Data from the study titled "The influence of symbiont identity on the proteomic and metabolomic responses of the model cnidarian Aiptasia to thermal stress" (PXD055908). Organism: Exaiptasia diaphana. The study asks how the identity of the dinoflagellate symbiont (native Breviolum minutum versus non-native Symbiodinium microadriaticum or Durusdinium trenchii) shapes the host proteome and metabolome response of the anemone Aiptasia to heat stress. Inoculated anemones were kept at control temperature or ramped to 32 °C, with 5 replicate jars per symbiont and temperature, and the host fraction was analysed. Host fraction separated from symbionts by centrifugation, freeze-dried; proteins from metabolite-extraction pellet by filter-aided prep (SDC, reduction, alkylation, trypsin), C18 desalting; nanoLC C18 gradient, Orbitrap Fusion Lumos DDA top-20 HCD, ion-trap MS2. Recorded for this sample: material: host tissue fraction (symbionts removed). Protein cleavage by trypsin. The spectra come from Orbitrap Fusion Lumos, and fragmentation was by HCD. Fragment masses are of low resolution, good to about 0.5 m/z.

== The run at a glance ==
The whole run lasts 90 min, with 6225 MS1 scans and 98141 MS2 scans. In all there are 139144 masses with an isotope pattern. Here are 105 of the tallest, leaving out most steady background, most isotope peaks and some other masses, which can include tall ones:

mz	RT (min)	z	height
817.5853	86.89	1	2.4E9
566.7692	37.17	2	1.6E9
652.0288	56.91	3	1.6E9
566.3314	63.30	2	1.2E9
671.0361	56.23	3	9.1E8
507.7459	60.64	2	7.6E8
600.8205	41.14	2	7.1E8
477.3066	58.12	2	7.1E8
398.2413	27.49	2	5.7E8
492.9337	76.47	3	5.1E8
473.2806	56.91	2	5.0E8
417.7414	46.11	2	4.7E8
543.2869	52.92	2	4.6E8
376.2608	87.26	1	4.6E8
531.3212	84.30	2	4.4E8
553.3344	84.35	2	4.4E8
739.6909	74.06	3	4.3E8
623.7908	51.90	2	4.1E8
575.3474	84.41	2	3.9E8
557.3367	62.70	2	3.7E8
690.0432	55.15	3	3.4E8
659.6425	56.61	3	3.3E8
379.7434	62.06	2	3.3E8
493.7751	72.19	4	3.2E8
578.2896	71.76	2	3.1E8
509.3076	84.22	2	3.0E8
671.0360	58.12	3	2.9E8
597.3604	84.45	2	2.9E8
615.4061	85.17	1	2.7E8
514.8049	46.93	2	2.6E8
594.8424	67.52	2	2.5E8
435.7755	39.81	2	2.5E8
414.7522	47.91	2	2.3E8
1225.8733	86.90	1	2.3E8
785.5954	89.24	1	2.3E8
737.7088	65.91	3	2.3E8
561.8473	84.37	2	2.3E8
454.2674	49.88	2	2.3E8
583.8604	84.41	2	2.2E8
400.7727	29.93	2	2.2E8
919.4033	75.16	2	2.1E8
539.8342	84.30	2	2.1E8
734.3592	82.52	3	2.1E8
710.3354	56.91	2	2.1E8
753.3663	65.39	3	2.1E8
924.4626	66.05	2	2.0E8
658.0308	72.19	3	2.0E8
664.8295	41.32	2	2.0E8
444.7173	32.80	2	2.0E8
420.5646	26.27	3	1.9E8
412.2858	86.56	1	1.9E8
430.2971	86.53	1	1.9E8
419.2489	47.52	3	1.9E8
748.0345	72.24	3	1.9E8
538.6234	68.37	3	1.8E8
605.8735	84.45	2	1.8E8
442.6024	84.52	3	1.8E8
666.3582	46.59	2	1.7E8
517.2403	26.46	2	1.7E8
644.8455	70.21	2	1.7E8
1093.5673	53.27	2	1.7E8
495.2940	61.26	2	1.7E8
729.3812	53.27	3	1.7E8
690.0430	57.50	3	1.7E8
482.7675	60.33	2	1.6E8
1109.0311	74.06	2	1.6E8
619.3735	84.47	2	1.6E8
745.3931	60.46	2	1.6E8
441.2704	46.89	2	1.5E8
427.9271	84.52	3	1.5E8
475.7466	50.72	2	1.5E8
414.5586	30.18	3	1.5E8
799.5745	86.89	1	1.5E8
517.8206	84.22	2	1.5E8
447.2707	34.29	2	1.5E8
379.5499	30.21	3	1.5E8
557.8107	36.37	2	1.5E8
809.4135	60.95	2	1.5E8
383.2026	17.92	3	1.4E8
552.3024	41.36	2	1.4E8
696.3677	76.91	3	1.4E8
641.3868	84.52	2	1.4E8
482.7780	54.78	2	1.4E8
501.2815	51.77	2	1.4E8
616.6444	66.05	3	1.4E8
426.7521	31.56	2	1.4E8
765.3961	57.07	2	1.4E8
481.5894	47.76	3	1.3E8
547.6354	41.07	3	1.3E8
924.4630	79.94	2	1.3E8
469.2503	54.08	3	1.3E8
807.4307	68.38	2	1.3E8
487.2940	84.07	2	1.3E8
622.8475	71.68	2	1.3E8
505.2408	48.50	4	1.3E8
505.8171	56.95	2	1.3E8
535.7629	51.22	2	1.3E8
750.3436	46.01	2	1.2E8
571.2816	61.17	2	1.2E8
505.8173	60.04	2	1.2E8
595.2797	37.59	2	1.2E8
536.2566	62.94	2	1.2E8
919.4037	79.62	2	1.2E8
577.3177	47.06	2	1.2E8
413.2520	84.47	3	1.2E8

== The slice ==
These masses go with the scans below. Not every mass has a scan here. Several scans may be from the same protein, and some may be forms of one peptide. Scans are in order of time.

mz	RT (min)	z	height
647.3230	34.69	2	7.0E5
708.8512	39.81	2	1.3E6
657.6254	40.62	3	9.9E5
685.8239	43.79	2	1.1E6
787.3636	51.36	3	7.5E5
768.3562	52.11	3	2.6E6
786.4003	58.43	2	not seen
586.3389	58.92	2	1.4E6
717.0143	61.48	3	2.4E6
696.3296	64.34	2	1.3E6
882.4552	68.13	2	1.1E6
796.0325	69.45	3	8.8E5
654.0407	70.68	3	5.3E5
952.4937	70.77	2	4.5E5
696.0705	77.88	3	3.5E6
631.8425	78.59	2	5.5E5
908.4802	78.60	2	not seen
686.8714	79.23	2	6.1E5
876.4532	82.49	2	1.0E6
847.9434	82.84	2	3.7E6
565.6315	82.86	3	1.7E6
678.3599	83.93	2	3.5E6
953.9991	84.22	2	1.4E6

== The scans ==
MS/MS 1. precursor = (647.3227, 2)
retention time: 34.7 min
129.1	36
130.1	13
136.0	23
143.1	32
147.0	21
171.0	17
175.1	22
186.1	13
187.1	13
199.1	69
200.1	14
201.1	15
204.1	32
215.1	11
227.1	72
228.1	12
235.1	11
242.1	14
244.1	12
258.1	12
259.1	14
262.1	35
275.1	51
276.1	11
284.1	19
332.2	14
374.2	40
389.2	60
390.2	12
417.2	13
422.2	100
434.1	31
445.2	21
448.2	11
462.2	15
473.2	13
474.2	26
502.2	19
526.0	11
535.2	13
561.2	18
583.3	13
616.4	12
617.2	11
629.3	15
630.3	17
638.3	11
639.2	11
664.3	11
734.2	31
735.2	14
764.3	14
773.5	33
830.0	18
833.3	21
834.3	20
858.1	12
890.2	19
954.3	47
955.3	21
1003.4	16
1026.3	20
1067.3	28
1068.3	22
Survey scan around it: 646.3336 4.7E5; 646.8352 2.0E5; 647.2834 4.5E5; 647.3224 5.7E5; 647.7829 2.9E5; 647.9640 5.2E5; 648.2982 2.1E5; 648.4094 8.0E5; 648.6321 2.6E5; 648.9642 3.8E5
Annotated peaks:
147.0 → y1 +K
262.1 → y2 +D
448.2 → y4 +DA
954.3 → y9
1067.3 → y10 +I
227.1 → b2 +IL
129.1 → y1-H2O
244.1 → y2-H2O
664.3 → y6-H2O
199.1 → a2
638.3 → precursor-H2O 2+
955.3 → y9 13C
1068.3 → y10 13C
Matches:
* ILIGNTSM(ox)DADK | highly likely
From: T-complex protein 1 subunit beta (A0A913XD81)

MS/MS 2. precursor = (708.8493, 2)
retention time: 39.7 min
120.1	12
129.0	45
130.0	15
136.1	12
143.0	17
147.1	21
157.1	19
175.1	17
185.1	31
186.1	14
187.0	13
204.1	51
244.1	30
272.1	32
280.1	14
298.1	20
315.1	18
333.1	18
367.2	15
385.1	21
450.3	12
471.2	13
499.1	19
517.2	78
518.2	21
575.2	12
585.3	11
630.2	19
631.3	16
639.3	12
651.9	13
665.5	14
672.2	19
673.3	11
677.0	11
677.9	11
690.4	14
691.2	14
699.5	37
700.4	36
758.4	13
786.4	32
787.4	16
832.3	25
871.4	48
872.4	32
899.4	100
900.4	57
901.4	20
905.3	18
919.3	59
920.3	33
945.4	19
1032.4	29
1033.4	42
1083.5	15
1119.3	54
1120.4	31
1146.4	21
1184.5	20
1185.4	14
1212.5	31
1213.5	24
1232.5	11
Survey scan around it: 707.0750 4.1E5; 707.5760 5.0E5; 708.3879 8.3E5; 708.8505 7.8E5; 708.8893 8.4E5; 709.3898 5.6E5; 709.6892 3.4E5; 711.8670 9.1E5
Annotated peaks:
175.1 → y1 +R
272.1 → y2 +P
672.2 → y6
832.3 → y7 +C(cam)
919.3 → y8 +S
1032.4 → y9 +L
517.2 → y9 2+
1119.3 → y10 +S
1232.5 → y11 +L
665.5 → y12 2+ +P
185.1 → b2 +SP
298.1 → b3 +L
385.1 → b4 +S
585.3 → b6 +LS
280.1 → b3-H2O
367.2 → b4-H2O
157.1 → a2 or y1-H2O
699.5 → precursor-H2O 2+
920.3 → y8 13C
1120.4 → y10 13C
Matches:
* SPLSLSC(cam)GQNTPR | almost certain
From: CUB domain-containing protein (A0A913YVP4)

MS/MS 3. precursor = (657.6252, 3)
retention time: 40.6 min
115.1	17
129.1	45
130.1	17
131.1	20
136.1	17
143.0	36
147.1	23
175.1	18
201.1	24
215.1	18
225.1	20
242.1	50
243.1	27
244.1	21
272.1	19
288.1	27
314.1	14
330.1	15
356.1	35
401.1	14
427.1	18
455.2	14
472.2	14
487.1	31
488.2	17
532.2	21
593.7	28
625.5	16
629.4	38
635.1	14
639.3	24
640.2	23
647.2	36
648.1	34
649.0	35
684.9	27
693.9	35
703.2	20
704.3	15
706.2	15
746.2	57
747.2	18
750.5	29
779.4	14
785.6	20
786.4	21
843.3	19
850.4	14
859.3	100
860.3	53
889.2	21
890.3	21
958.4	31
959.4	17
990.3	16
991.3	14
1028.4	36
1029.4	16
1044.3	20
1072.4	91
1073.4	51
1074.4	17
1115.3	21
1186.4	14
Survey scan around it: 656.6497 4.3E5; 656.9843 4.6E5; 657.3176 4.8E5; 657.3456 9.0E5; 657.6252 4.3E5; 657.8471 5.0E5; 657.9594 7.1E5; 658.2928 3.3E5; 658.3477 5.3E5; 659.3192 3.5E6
Annotated peaks:
147.1 → y1 +K
635.1 → y5
706.2 → y6 +A
843.3 → y7 +H
1044.3 → y9 +SN
1115.3 → y10 +A
1186.4 → y11 +A
593.7 → y11 2+
629.4 → y12 2+ +A
693.9 → y13 2+ +E
750.5 → y14 2+ +L
850.4 → y16 2+ +EA
143.0 → b2 +AA
272.1 → b3 +E
401.1 → b4 +E
472.2 → b5 +A
129.1 → y1-H2O
684.9 → y13-H2O 2+
115.1 → a2
Matches:
* AAEEALEAAASNHADDEEK | almost certain
From: T-complex protein 1 subunit beta (A0A913XD81)

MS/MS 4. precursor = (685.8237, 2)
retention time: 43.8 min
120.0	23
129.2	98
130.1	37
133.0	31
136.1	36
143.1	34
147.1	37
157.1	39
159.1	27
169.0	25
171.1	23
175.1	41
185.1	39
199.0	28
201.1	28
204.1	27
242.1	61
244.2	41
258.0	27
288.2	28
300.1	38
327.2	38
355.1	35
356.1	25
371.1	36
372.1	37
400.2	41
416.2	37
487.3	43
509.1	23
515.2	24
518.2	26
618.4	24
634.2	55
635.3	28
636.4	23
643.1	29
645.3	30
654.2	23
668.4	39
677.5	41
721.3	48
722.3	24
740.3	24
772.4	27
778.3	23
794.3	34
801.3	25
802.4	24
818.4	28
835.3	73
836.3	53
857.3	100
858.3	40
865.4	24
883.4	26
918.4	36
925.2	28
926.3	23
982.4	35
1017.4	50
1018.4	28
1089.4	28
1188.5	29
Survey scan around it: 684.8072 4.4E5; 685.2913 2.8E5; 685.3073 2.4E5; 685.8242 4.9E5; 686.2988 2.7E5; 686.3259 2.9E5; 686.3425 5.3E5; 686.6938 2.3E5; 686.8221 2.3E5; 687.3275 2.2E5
Annotated peaks:
175.1 → y1 +R
288.2 → y2 +L
416.2 → y4 +GA
487.3 → y5 +A
634.2 → y6 +F
721.3 → y7 +S
835.3 → y8 +N
982.4 → y9 +M(ox)
157.1 → y1-H2O
818.4 → y8-NH3
199.0 → b2-H2O
300.1 → b3-H2O
371.1 → b4-H2O
518.2 → b5-H2O or y10-H2O 2+
120.0 → imm F
635.3 → y6 13C
722.3 → y7 13C
Matches:
* ESTAM(ox)NSFAGALR | almost certain
From: T-complex protein 1 subunit beta (A0A913XD81)

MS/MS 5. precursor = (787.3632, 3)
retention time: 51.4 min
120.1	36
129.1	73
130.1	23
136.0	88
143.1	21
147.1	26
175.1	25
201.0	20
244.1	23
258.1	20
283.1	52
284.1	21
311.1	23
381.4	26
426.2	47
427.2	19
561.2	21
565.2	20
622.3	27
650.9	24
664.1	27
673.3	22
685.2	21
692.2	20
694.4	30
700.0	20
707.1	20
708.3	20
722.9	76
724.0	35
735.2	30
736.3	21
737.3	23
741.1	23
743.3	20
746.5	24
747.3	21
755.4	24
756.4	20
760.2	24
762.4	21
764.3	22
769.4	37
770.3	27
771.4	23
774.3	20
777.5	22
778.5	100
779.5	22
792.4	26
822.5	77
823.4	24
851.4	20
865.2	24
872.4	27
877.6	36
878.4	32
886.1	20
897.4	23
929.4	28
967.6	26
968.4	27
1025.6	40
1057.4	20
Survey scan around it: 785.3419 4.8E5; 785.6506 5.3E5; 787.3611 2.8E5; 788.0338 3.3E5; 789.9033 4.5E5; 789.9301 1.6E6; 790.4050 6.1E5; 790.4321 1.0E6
Annotated peaks:
175.1 → y1 +R
565.2 → y4 +INY
664.1 → y5 +V
735.2 → y6 +A
929.4 → y7 +H(cam)
1057.4 → y8 +Q
622.3 → y10 2+ +GE
650.9 → y11 2+ +G
694.4 → y12 2+ +S
722.9 → y13 2+ +G
822.5 → y15 2+ +AQ
1025.6 → y18 2+ +DYQ
311.1 → b2 +YF
426.2 → b3 +D
561.2 → a4
760.2 → a6
283.1 → a2 or y4 2+
120.1 → imm F
136.0 → imm Y
Matches:
* YFDYQAQGSGGEQH(cam)AVINYR | more likely than not
From: Arp2/3 complex 34 kDa subunit (A0A913YAA6), if the peptide is right

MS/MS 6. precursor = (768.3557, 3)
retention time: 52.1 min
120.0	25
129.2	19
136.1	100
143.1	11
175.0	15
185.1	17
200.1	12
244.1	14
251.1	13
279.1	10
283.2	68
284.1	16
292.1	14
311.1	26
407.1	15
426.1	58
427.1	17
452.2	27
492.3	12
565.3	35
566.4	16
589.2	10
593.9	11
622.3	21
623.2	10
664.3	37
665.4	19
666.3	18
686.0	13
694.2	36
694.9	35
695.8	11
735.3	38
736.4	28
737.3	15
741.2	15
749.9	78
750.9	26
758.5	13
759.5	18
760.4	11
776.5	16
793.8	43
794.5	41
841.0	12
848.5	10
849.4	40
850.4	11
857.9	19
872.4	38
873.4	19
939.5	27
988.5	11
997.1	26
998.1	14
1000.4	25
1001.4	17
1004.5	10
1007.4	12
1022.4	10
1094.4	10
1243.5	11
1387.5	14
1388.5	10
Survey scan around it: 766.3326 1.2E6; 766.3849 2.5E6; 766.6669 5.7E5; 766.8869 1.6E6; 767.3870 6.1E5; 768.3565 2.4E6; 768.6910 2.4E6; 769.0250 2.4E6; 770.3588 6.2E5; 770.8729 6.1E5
Annotated peaks:
175.0 → y1 +R
452.2 → y3 +NY
565.3 → y4 +I
664.3 → y5 +V
735.3 → y6 +A
872.4 → y7 +H
1000.4 → y8 +Q
593.9 → y10 2+ +GE
1243.5 → y11 +G
622.3 → y11 2+
1387.5 → y13 +GS
694.2 → y13 2+
758.5 → y14 2+ +Q
793.8 → y15 2+ +A
857.9 → y16 2+ +Q
939.5 → y17 2+ +Y
997.1 → y18 2+ +D
311.1 → b2 +YF
426.1 → b3 +D
589.2 → b4 +Y
283.2 → a2 or y4 2+
120.0 → imm F
136.1 → imm Y
427.1 → b3 13C
566.4 → y4 13C
665.4 → y5 13C
873.4 → y7 13C
1001.4 → y8 13C
1388.5 → y13 13C
Matches:
* YFDYQAQGSGGEQHAVINYR | almost certain
From: Arp2/3 complex 34 kDa subunit (A0A913YAA6)

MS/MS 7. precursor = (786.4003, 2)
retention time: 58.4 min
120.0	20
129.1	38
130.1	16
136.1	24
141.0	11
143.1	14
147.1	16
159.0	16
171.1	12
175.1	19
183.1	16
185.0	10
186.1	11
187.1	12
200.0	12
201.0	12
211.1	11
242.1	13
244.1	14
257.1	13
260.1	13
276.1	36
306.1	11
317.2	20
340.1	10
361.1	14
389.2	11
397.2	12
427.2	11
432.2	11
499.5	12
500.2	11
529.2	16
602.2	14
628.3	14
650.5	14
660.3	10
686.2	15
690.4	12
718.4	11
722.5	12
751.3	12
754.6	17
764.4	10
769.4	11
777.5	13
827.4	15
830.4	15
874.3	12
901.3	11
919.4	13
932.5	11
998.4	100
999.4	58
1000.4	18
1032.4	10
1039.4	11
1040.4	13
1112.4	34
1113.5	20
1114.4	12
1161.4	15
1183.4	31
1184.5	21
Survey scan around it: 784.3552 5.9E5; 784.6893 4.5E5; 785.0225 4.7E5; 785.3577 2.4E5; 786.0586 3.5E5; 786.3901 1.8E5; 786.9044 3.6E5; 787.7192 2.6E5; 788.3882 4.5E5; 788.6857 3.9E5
Annotated peaks:
175.1 → y1 +R
317.2 → y3 +AA
432.2 → y4 +D
602.2 → y6 +GL
830.4 → y8 +NN
901.3 → y9 +A
998.4 → y10 +P
1112.4 → y11 +N
1183.4 → y12 +A
276.1 → b3 +AFG
389.2 → b4 +L
361.1 → a4
777.5 → precursor-H2O 2+
120.0 → imm F
999.4 → y10 13C
1113.5 → y11 13C
1184.5 → y12 13C
Matches:
* AFGLANPANNGLDAAR | almost certain
From: GH18 domain-containing protein (A0A913XD42)

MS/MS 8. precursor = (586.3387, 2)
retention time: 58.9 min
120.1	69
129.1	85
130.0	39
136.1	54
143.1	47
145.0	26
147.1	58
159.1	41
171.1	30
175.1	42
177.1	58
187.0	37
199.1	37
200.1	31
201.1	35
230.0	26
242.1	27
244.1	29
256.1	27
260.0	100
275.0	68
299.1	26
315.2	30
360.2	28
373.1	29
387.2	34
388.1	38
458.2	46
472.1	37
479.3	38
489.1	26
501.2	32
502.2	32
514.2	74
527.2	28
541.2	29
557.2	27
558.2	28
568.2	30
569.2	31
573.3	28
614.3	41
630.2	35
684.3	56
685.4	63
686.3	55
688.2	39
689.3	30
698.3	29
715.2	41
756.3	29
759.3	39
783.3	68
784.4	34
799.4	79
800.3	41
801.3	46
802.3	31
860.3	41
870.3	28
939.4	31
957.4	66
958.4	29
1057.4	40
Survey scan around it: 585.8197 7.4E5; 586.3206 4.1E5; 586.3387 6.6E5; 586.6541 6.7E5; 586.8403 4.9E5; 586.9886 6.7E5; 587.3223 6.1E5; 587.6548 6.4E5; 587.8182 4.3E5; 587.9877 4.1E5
Annotated peaks:
147.1 → y1 +K
501.2 → y4 +QII
614.3 → y5 +I
685.4 → y6 +A
799.4 → y7 +N
514.2 → y9 2+ +DL
145.0 → b2 +SG
558.2 → b6
129.1 → y1-H2O
242.1 → y2-H2O
541.2 → b6-NH3
260.0 → b3 or y2
373.1 → b4 or y3
800.3 → y7 13C
Matches:
* SGDLNAIQIIK | almost certain
From: T-complex protein 1 subunit beta (A0A913XD81)

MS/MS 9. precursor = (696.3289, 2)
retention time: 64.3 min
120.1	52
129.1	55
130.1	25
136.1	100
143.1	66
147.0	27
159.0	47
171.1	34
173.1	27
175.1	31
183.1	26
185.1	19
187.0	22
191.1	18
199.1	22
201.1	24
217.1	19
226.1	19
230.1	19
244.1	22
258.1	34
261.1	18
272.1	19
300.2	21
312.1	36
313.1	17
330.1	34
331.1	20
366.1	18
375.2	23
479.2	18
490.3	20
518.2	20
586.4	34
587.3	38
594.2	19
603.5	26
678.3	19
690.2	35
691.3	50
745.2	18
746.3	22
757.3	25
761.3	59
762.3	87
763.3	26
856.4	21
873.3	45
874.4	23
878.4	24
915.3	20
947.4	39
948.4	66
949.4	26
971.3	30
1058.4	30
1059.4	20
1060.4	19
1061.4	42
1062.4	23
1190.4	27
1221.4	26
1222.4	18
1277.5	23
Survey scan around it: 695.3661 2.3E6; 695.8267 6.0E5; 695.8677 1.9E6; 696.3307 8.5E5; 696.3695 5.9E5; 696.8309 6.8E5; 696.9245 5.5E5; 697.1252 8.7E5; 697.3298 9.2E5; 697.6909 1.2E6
Annotated peaks:
147.0 → y1 +K
261.1 → y2 +N
479.2 → y4 +AF
594.2 → y5 +D
757.3 → y6 +Y
856.4 → y7 +V
971.3 → y8 +D
1058.4 → y9 +S
1221.4 → y10 +Y
171.1 → b2 +AV
129.1 → y1-H2O
244.1 → y2-NH3
518.2 → b5-H2O
143.1 → a2
120.1 → imm F
136.1 → imm Y
1059.4 → y9 13C
1222.4 → y10 13C
Matches:
* AVYSDVYDAFNK | almost certain
From: WAP domain-containing protein (A0A913XG69)

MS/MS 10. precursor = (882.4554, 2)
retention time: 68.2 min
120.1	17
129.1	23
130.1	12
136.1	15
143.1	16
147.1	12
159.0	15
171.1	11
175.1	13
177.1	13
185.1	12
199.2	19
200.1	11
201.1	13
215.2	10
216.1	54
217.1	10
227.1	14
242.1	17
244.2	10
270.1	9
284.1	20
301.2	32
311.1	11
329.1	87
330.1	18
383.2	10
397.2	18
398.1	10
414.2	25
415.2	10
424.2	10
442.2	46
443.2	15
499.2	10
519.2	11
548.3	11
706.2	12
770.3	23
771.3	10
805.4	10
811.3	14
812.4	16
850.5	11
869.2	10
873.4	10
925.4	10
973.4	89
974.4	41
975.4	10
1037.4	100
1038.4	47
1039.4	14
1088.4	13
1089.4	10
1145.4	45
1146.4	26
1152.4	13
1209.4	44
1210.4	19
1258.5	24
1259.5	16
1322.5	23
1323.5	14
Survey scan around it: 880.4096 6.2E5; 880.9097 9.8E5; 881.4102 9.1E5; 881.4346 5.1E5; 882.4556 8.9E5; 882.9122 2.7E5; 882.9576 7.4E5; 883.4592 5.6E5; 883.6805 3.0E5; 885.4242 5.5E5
Annotated peaks:
175.1 → y1 +R
770.3 → y6
1037.4 → y9 +PAV
519.2 → y9 2+
1152.4 → y10 +D
1209.4 → y11 +G
1322.5 → y12 +I
216.1 → b3 +SGA
329.1 → b4 +L
442.2 → b5 +I
311.1 → b4-H2O
424.2 → b5-H2O
301.2 → a4
414.2 → a5
873.4 → precursor-H2O 2+
136.1 → imm Y
443.2 → b5 13C
771.3 → y6 13C
1038.4 → y9 13C
1210.4 → y11 13C
1323.5 → y12 13C
Matches:
* SGALIIGDPAVGEVM(ox)YR | almost certain
From: CHAT domain-containing protein (A0A913YQP9)

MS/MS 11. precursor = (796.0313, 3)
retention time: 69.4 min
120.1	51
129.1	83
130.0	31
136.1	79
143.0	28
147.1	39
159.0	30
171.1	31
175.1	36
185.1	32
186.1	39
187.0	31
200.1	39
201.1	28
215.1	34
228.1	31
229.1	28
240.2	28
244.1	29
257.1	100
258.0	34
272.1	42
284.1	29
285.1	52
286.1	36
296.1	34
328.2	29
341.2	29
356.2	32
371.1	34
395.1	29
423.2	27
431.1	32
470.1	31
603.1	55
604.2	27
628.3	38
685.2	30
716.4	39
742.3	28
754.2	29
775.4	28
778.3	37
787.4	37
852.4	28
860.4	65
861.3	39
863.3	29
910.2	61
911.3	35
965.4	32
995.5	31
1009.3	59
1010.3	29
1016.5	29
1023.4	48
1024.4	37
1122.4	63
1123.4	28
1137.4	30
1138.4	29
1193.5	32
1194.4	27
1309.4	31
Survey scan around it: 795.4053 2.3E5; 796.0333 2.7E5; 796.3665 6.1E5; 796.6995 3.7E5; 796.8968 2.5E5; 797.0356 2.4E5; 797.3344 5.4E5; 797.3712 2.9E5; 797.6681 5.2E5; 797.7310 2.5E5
Annotated peaks:
147.1 → y1 +K
284.1 → y2 +H
143.0 → y2 2+
431.1 → y3 +F
603.1 → y5 +GD
716.4 → y6 +I
860.4 → y8 +GS
1023.4 → y9 +Y
1309.4 → y12 +GND
129.1 → b2 +AG
257.1 → b3 +Q
356.2 → b4 +V
328.2 → a4
120.1 → imm F
136.1 → imm Y
604.2 → y5 13C
861.3 → y8 13C
1024.4 → y9 13C
Matches:
* AGQVAC(cam)YVDLGNDYGSIGDFHK | almost certain
From: CHAT domain-containing protein (A0A913YQP9)

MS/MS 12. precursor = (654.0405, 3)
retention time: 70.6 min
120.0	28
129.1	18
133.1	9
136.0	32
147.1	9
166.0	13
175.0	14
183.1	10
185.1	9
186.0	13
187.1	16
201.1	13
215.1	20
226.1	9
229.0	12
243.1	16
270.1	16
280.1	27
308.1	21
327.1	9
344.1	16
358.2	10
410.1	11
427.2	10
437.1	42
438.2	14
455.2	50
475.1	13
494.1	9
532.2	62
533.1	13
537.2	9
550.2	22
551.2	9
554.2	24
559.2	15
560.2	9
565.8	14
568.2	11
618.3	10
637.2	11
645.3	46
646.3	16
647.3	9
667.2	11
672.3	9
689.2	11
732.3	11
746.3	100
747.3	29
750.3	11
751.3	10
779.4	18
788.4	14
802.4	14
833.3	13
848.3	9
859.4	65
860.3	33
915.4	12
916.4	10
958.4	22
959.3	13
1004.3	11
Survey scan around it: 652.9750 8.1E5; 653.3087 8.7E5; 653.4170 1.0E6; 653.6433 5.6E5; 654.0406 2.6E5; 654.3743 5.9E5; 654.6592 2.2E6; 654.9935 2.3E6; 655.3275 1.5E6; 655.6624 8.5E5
Annotated peaks:
175.0 → y1 +R
618.3 → y5
732.3 → y6 +N
833.3 → y7 +T
859.4 → y16 2+
243.1 → b2 +LE
427.2 → b4 +LA
215.1 → a2
Matches:
* LELAPKPPPALTNAVSWR | highly likely
From: MHD domain-containing protein (A0A913X1M9)

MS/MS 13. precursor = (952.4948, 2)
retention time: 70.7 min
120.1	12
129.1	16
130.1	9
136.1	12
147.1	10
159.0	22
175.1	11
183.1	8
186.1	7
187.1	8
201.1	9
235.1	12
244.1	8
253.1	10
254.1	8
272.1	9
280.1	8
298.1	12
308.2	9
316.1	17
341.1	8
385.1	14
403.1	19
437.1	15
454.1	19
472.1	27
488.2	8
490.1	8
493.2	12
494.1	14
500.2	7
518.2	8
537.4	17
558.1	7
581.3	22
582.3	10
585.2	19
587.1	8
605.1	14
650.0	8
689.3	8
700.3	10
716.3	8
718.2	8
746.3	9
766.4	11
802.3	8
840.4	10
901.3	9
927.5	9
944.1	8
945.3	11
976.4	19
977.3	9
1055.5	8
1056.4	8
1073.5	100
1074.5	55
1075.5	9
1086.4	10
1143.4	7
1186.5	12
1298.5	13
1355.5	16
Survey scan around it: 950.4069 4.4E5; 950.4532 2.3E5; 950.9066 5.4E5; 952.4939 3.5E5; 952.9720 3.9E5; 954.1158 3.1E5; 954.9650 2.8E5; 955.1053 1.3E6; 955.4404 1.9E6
Annotated peaks:
147.1 → y1 +K
581.3 → y5
766.4 → y7 +GQ
976.4 → y9 +PL
1073.5 → y10 +P
537.4 → y10 2+
1186.5 → y11 +L
201.1 → b2 +(ac)-AS
316.1 → b3 +D
403.1 → b4 +S
490.1 → b5 +S
718.2 → b7 +LD
129.1 → y1-H2O
1055.5 → y10-H2O
183.1 → b2-H2O
298.1 → b3-H2O
385.1 → b4-H2O
472.1 → b5-H2O
585.2 → b6-H2O
700.3 → b7-H2O
582.3 → y5 13C
977.3 → y9 13C
1074.5 → y10 13C
Matches:
* (ac)-ASDSSLDLPPLGQPHLSK | almost certain
From: protein-synthesizing GTPase (A0A913WXN8)

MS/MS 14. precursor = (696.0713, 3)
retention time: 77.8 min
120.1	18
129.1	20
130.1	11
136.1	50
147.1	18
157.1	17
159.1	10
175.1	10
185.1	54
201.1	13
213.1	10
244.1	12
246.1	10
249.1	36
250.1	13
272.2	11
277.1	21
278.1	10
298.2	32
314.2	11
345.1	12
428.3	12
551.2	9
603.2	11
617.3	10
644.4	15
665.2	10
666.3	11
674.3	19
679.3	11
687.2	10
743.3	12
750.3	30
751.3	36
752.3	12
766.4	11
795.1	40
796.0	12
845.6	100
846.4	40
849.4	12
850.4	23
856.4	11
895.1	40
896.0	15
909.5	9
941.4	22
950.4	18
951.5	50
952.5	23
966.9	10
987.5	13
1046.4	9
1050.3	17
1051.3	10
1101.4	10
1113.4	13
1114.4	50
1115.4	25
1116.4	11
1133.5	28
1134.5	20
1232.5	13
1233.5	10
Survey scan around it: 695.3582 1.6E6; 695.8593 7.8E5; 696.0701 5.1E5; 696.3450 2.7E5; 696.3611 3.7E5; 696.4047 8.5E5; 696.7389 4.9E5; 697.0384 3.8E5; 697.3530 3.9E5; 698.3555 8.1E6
Annotated peaks:
147.1 → y1 +K
246.1 → y2 +V
1046.4 → y9
1133.5 → y10 +S
1232.5 → y11 +V
617.3 → y11 2+
766.4 → y14 2+ +GEI
795.1 → y15 2+ +G
845.6 → y16 2+ +T
895.1 → y17 2+ +V
951.5 → y18 2+ +L
987.5 → y19 2+ +A
185.1 → b2 +LA
298.2 → b3 +L
751.3 → b15 2+
129.1 → y1-H2O
157.1 → a2
120.1 → imm F
1134.5 → y10 13C
1233.5 → y11 13C
Matches:
* LALVTGGEIVSTFGRPELVK | almost certain
From: T-complex protein 1 subunit beta (A0A913XD81)

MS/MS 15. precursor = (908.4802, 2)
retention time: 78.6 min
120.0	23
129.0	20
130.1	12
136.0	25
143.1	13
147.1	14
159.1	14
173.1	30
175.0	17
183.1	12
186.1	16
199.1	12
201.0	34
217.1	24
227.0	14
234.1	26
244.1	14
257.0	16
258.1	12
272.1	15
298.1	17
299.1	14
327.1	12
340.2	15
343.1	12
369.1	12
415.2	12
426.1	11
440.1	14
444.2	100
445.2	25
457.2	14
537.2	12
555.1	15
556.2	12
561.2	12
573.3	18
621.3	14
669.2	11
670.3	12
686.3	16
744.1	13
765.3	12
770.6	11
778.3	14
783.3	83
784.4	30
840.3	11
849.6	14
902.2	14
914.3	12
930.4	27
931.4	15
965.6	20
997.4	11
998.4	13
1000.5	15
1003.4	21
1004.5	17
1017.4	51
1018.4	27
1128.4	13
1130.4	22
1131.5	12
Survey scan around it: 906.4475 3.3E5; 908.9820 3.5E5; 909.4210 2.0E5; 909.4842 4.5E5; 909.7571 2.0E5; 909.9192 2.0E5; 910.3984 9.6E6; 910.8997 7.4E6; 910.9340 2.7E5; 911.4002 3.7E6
Annotated peaks:
147.1 → y1 +K
234.1 → y2 +S
444.2 → y4 +PL
573.3 → y5 +E
783.3 → y7 +PL
930.4 → y8 +F
1017.4 → y9 +S
201.0 → b2 +SL
272.1 → b3 +A
457.2 → b5 +NA
1130.4 → b11
129.0 → y1-H2O
765.3 → y7-H2O
369.1 → b4-NH3
440.1 → b5-NH3
669.2 → b7-NH3
173.1 → a2
244.1 → a3
686.3 → y6 or b7
120.0 → imm F
445.2 → y4 13C
784.4 → y7 13C
931.4 → y8 13C
1018.4 → y9 13C
1131.5 → b11 13C
Matches:
* SLANANDISFPLEPLSK | almost certain
From: Cyclin-like domain-containing protein (A0A913WRV7)

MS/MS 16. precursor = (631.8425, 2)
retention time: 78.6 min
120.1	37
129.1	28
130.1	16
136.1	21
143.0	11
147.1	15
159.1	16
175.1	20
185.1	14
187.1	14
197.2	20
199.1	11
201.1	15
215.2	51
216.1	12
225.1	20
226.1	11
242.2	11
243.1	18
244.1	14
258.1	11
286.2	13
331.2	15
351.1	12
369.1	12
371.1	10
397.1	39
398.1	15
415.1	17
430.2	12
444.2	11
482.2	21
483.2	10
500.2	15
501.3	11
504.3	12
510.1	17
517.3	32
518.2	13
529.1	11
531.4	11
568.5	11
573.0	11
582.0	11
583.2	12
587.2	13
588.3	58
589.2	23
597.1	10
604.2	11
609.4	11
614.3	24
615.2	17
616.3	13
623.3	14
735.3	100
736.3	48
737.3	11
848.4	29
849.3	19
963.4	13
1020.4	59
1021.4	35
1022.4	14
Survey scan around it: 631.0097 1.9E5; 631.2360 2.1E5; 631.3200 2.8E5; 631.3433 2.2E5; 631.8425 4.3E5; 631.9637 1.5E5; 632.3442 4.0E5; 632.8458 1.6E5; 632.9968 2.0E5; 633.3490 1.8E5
Annotated peaks:
175.1 → y1 +R
331.2 → y3 +GV
430.2 → y4 +V
517.3 → y5 +S
588.3 → y6 +A
735.3 → y7 +F
848.4 → y8 +I
963.4 → y9 +D
482.2 → y9 2+
1020.4 → y10 +G
243.1 → b2 +EL
415.1 → b4 +GD
225.1 → b2-H2O
397.1 → b4-H2O
510.1 → b5-H2O
215.2 → a2
500.2 → a5 or y5-NH3
120.1 → imm F
398.1 → b4-H2O 13C
518.2 → y5 13C
589.2 → y6 13C
736.3 → y7 13C
849.3 → y8 13C
1021.4 → y10 13C
Matches:
* ELGDIFASVGVR | almost certain
From: PRKCA-binding protein (A0A913X4Z8)

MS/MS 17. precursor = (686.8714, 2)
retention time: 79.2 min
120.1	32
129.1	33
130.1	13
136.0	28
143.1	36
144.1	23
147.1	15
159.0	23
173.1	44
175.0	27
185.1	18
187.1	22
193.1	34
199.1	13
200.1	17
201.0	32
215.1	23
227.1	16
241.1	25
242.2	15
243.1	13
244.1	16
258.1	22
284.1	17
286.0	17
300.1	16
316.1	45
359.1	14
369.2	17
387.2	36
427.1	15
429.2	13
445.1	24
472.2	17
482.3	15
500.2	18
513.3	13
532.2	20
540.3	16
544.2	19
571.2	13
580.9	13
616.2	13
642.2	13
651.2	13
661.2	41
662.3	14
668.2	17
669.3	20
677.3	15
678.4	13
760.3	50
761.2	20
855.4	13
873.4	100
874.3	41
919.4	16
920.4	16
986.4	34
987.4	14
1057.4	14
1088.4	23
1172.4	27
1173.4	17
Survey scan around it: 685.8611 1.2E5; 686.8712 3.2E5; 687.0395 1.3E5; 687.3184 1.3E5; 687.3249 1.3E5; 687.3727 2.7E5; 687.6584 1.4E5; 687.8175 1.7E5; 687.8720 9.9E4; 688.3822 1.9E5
Annotated peaks:
175.0 → y1 +R
532.2 → y4 +EID
661.2 → y5 +E
760.3 → y6 +V
873.4 → y7 +L
986.4 → y8 +I
1057.4 → y9 +A
1172.4 → y10 +D
201.0 → b2 +SL
316.1 → b3 +D
387.2 → b4 +A
500.2 → b5 +I
369.2 → b4-H2O
482.3 → b5-H2O
173.1 → a2
359.1 → a4
472.2 → a5
662.3 → y5 13C
761.2 → y6 13C
874.3 → y7 13C
987.4 → y8 13C
1173.4 → y10 13C
Matches:
* SLDAILVEEIDR | almost certain
From: Secreted protein (A0A913YIP2)

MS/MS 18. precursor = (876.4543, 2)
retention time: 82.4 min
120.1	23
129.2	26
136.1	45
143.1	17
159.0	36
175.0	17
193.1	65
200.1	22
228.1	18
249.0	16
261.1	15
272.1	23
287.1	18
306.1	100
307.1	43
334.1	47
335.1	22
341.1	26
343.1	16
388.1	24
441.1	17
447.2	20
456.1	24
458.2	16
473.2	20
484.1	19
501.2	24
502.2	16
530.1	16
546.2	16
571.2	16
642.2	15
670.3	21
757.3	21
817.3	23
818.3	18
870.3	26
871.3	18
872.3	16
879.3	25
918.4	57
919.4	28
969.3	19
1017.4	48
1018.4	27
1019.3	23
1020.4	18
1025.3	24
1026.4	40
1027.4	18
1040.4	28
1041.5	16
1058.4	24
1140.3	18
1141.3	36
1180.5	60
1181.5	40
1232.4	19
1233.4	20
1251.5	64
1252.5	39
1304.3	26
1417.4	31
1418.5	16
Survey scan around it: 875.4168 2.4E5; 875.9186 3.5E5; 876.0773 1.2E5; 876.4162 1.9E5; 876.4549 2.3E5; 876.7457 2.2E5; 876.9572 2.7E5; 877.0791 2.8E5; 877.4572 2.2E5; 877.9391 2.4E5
Annotated peaks:
175.0 → y1 +R
272.1 → y2 +P
458.2 → y3 +E(cam)
571.2 → y4 +L
670.3 → y5 +V
817.3 → y6 +F
918.4 → y7 +T
1017.4 → y8 +V
1180.5 → y9 +Y
1251.5 → y10 +A
159.0 → b2 +TG
388.1 → b4 +DN
501.2 → b5 +I
441.1 → y3-NH3
484.1 → b5-NH3
473.2 → a5
120.1 → imm F
136.1 → imm Y
919.4 → y7 13C
1018.4 → y8 13C
1252.5 → y10 13C
Matches:
* TGDNIAYVTFVLE(cam)PR | highly likely
From: Arp2/3 complex 34 kDa subunit (A0A913YAA6)

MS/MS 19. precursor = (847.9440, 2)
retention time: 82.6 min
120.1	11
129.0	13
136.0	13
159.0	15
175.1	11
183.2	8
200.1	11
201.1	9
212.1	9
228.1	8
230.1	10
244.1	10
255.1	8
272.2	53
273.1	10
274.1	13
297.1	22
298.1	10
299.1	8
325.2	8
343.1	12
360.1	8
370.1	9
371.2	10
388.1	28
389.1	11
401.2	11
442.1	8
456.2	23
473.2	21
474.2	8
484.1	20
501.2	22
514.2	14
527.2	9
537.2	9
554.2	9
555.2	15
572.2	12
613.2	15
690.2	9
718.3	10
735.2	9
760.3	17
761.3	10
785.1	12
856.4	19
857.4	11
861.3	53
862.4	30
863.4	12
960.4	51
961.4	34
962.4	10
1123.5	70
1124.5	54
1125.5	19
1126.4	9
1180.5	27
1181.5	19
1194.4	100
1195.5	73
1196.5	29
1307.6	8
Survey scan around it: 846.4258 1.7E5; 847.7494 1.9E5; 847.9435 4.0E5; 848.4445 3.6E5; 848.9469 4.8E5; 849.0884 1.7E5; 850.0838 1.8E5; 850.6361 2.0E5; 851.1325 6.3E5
Relative to scan 18, the neutral mass is about 57.02 Da lighter. Recurring here: scan 18's b2, b4, b5, y1 and y2. Moved by the same mass: scan 18's y3 to 401.2, y4 to 514.2, y5 to 613.2, y6 to 760.3, y7 to 861.3.
Annotated peaks:
175.1 → y1 +R
272.2 → y2 +P
401.2 → y3 +E
514.2 → y4 +L
613.2 → y5 +V
760.3 → y6 +F
861.3 → y7 +T
960.4 → y8 +V
1123.5 → y9 +Y
1194.4 → y10 +A
1307.6 → y11 +I
159.0 → b2 +TG
274.1 → b3 +D
388.1 → b4 +N
501.2 → b5 +I
572.2 → b6 +A
735.2 → b7 +Y
255.1 → y2-NH3
370.1 → b4-H2O
371.2 → b4-NH3
484.1 → b5-NH3
554.2 → b6-H2O
555.2 → b6-NH3
718.3 → b7-NH3
360.1 → a4
473.2 → a5
120.1 → imm F
136.0 → imm Y
761.3 → y6 13C
862.4 → y7 13C
961.4 → y8 13C
1124.5 → y9 13C
1195.5 → y10 13C
Matches:
* TGDNIAYVTFVLEPR | almost certain
From: Arp2/3 complex 34 kDa subunit (A0A913YAA6)

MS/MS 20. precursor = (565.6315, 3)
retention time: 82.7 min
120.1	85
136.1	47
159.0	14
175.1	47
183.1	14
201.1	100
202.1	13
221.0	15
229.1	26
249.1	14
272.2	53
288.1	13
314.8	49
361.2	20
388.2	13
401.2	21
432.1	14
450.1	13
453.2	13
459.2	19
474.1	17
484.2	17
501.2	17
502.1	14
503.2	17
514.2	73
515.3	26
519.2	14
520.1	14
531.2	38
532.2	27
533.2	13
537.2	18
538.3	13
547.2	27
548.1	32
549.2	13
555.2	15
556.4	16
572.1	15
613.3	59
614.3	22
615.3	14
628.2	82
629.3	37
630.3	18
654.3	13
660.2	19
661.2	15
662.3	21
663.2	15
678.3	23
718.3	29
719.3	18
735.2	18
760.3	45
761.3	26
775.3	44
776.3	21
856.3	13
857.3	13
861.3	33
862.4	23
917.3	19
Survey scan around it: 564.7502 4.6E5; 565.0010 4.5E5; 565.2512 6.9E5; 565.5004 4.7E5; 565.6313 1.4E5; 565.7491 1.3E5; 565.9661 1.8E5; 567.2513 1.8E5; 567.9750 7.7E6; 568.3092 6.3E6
Same neutral mass as scan 19, in a different charge state and at about the same time. Recurring here: that scan's b7, y1, y2, y3, y4, y5, y6 and y7.
Annotated peaks:
175.1 → y1 +R
272.2 → y2 +P
401.2 → y3 +E
201.1 → y3 2+
514.2 → y4 +L
613.3 → y5 +V
760.3 → y6 +F
861.3 → y7 +T
654.3 → y11 2+
159.0 → b2 +TG
388.2 → b4 +DN
501.2 → b5 +I
572.1 → b6 +A
735.2 → b7 +Y
484.2 → b5-NH3
555.2 → b6-NH3
120.1 → imm F
136.1 → imm Y
515.3 → y4 13C
614.3 → y5 13C
761.3 → y6 13C
862.4 → y7 13C
Matches:
* TGDNIAYVTFVLEPR | almost certain
From: Arp2/3 complex 34 kDa subunit (A0A913YAA6)

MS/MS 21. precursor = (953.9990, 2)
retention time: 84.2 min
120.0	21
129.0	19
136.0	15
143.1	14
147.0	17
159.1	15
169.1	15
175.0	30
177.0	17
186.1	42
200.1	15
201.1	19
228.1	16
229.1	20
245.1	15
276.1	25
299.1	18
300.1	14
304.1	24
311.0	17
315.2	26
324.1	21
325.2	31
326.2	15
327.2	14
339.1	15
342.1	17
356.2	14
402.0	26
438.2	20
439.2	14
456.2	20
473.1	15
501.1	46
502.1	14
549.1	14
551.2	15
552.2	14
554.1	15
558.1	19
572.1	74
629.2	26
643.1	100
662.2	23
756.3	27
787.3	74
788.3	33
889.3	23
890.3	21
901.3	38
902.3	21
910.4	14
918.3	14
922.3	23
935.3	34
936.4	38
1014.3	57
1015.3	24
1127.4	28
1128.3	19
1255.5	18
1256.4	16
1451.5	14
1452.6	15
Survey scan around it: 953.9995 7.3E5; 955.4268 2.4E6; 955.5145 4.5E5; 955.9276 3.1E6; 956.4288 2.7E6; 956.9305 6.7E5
Annotated peaks:
175.0 → y1 +R
304.1 → y2 +E
787.3 → y7
901.3 → y8 +N
1014.3 → y9 +L
1127.4 → y10 +I
1255.5 → y11 +Q
1451.5 → y13 +PV
229.1 → b2 +(ac)-VS
342.1 → b3 +L
456.2 → b4 +N
324.1 → b3-H2O
438.2 → b4-H2O
201.1 → a2
788.3 → y7 13C
902.3 → y8 13C
1015.3 → y9 13C
1128.3 → y10 13C
1256.4 → y11 13C
1452.6 → y13 13C
Matches:
* (ac)-VSLNPVQILNPGAEEER | almost certain
From: T-complex protein 1 subunit beta (A0A913XD81)

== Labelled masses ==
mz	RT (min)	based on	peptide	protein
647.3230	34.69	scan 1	ILIGNTSM(ox)DADK	T-complex protein 1 subunit beta (A0A913XD81)
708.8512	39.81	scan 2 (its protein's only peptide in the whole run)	SPLSLSC(cam)GQNTPR	CUB domain-containing protein (A0A913YVP4) (rests on one peptide)
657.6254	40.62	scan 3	AAEEALEAAASNHADDEEK	T-complex protein 1 subunit beta (A0A913XD81)
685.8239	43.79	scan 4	ESTAM(ox)NSFAGALR	T-complex protein 1 subunit beta (A0A913XD81)
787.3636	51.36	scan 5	YFDYQAQGSGGEQH(cam)AVINYR (uncertain)	Arp2/3 complex 34 kDa subunit (A0A913YAA6), if the peptide is right
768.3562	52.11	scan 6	YFDYQAQGSGGEQHAVINYR	Arp2/3 complex 34 kDa subunit (A0A913YAA6)
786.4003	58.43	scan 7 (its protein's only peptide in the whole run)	AFGLANPANNGLDAAR	GH18 domain-containing protein (A0A913XD42) (rests on one peptide)
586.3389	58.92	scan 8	SGDLNAIQIIK	T-complex protein 1 subunit beta (A0A913XD81)
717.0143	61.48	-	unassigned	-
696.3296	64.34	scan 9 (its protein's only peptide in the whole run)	AVYSDVYDAFNK	WAP domain-containing protein (A0A913XG69) (rests on one peptide)
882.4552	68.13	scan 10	SGALIIGDPAVGEVM(ox)YR	CHAT domain-containing protein (A0A913YQP9)
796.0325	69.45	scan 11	AGQVAC(cam)YVDLGNDYGSIGDFHK	CHAT domain-containing protein (A0A913YQP9)
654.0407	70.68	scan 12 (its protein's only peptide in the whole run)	LELAPKPPPALTNAVSWR	MHD domain-containing protein (A0A913X1M9) (rests on one peptide)
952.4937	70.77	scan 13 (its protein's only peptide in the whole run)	(ac)-ASDSSLDLPPLGQPHLSK	protein-synthesizing GTPase (A0A913WXN8) (rests on one peptide)
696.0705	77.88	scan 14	LALVTGGEIVSTFGRPELVK	T-complex protein 1 subunit beta (A0A913XD81)
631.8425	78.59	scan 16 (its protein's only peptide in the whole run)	ELGDIFASVGVR	PRKCA-binding protein (A0A913X4Z8) (rests on one peptide)
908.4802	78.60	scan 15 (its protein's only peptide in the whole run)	SLANANDISFPLEPLSK	Cyclin-like domain-containing protein (A0A913WRV7) (rests on one peptide)
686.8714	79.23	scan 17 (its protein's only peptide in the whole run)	SLDAILVEEIDR	Secreted protein (A0A913YIP2) (rests on one peptide)
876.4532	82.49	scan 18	TGDNIAYVTFVLE(cam)PR	Arp2/3 complex 34 kDa subunit (A0A913YAA6)
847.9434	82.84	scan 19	TGDNIAYVTFVLEPR	Arp2/3 complex 34 kDa subunit (A0A913YAA6)
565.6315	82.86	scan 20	TGDNIAYVTFVLEPR	Arp2/3 complex 34 kDa subunit (A0A913YAA6)
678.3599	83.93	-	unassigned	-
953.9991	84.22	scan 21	(ac)-VSLNPVQILNPGAEEER	T-complex protein 1 subunit beta (A0A913XD81)

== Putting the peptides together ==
- Scans 1, 3, 4, 8, 14 and 21: 6 peptides of T-complex protein 1 subunit beta (A0A913XD81). These scans cover residues 2-18, 134-152, 191-201, 235-246, 321-340 and 430-442 of its 532 residues.
- Scans 6, 18, 19 and 20: 2 peptides of Arp2/3 complex 34 kDa subunit (A0A913YAA6). These scans cover residues 126-145 and 214-228 of its 297 residues. Scan 5 may belong here too.
- Scans 10 and 11: 2 peptides of CHAT domain-containing protein (A0A913YQP9). These scans cover residues 86-107 and 653-669 of its 853 residues.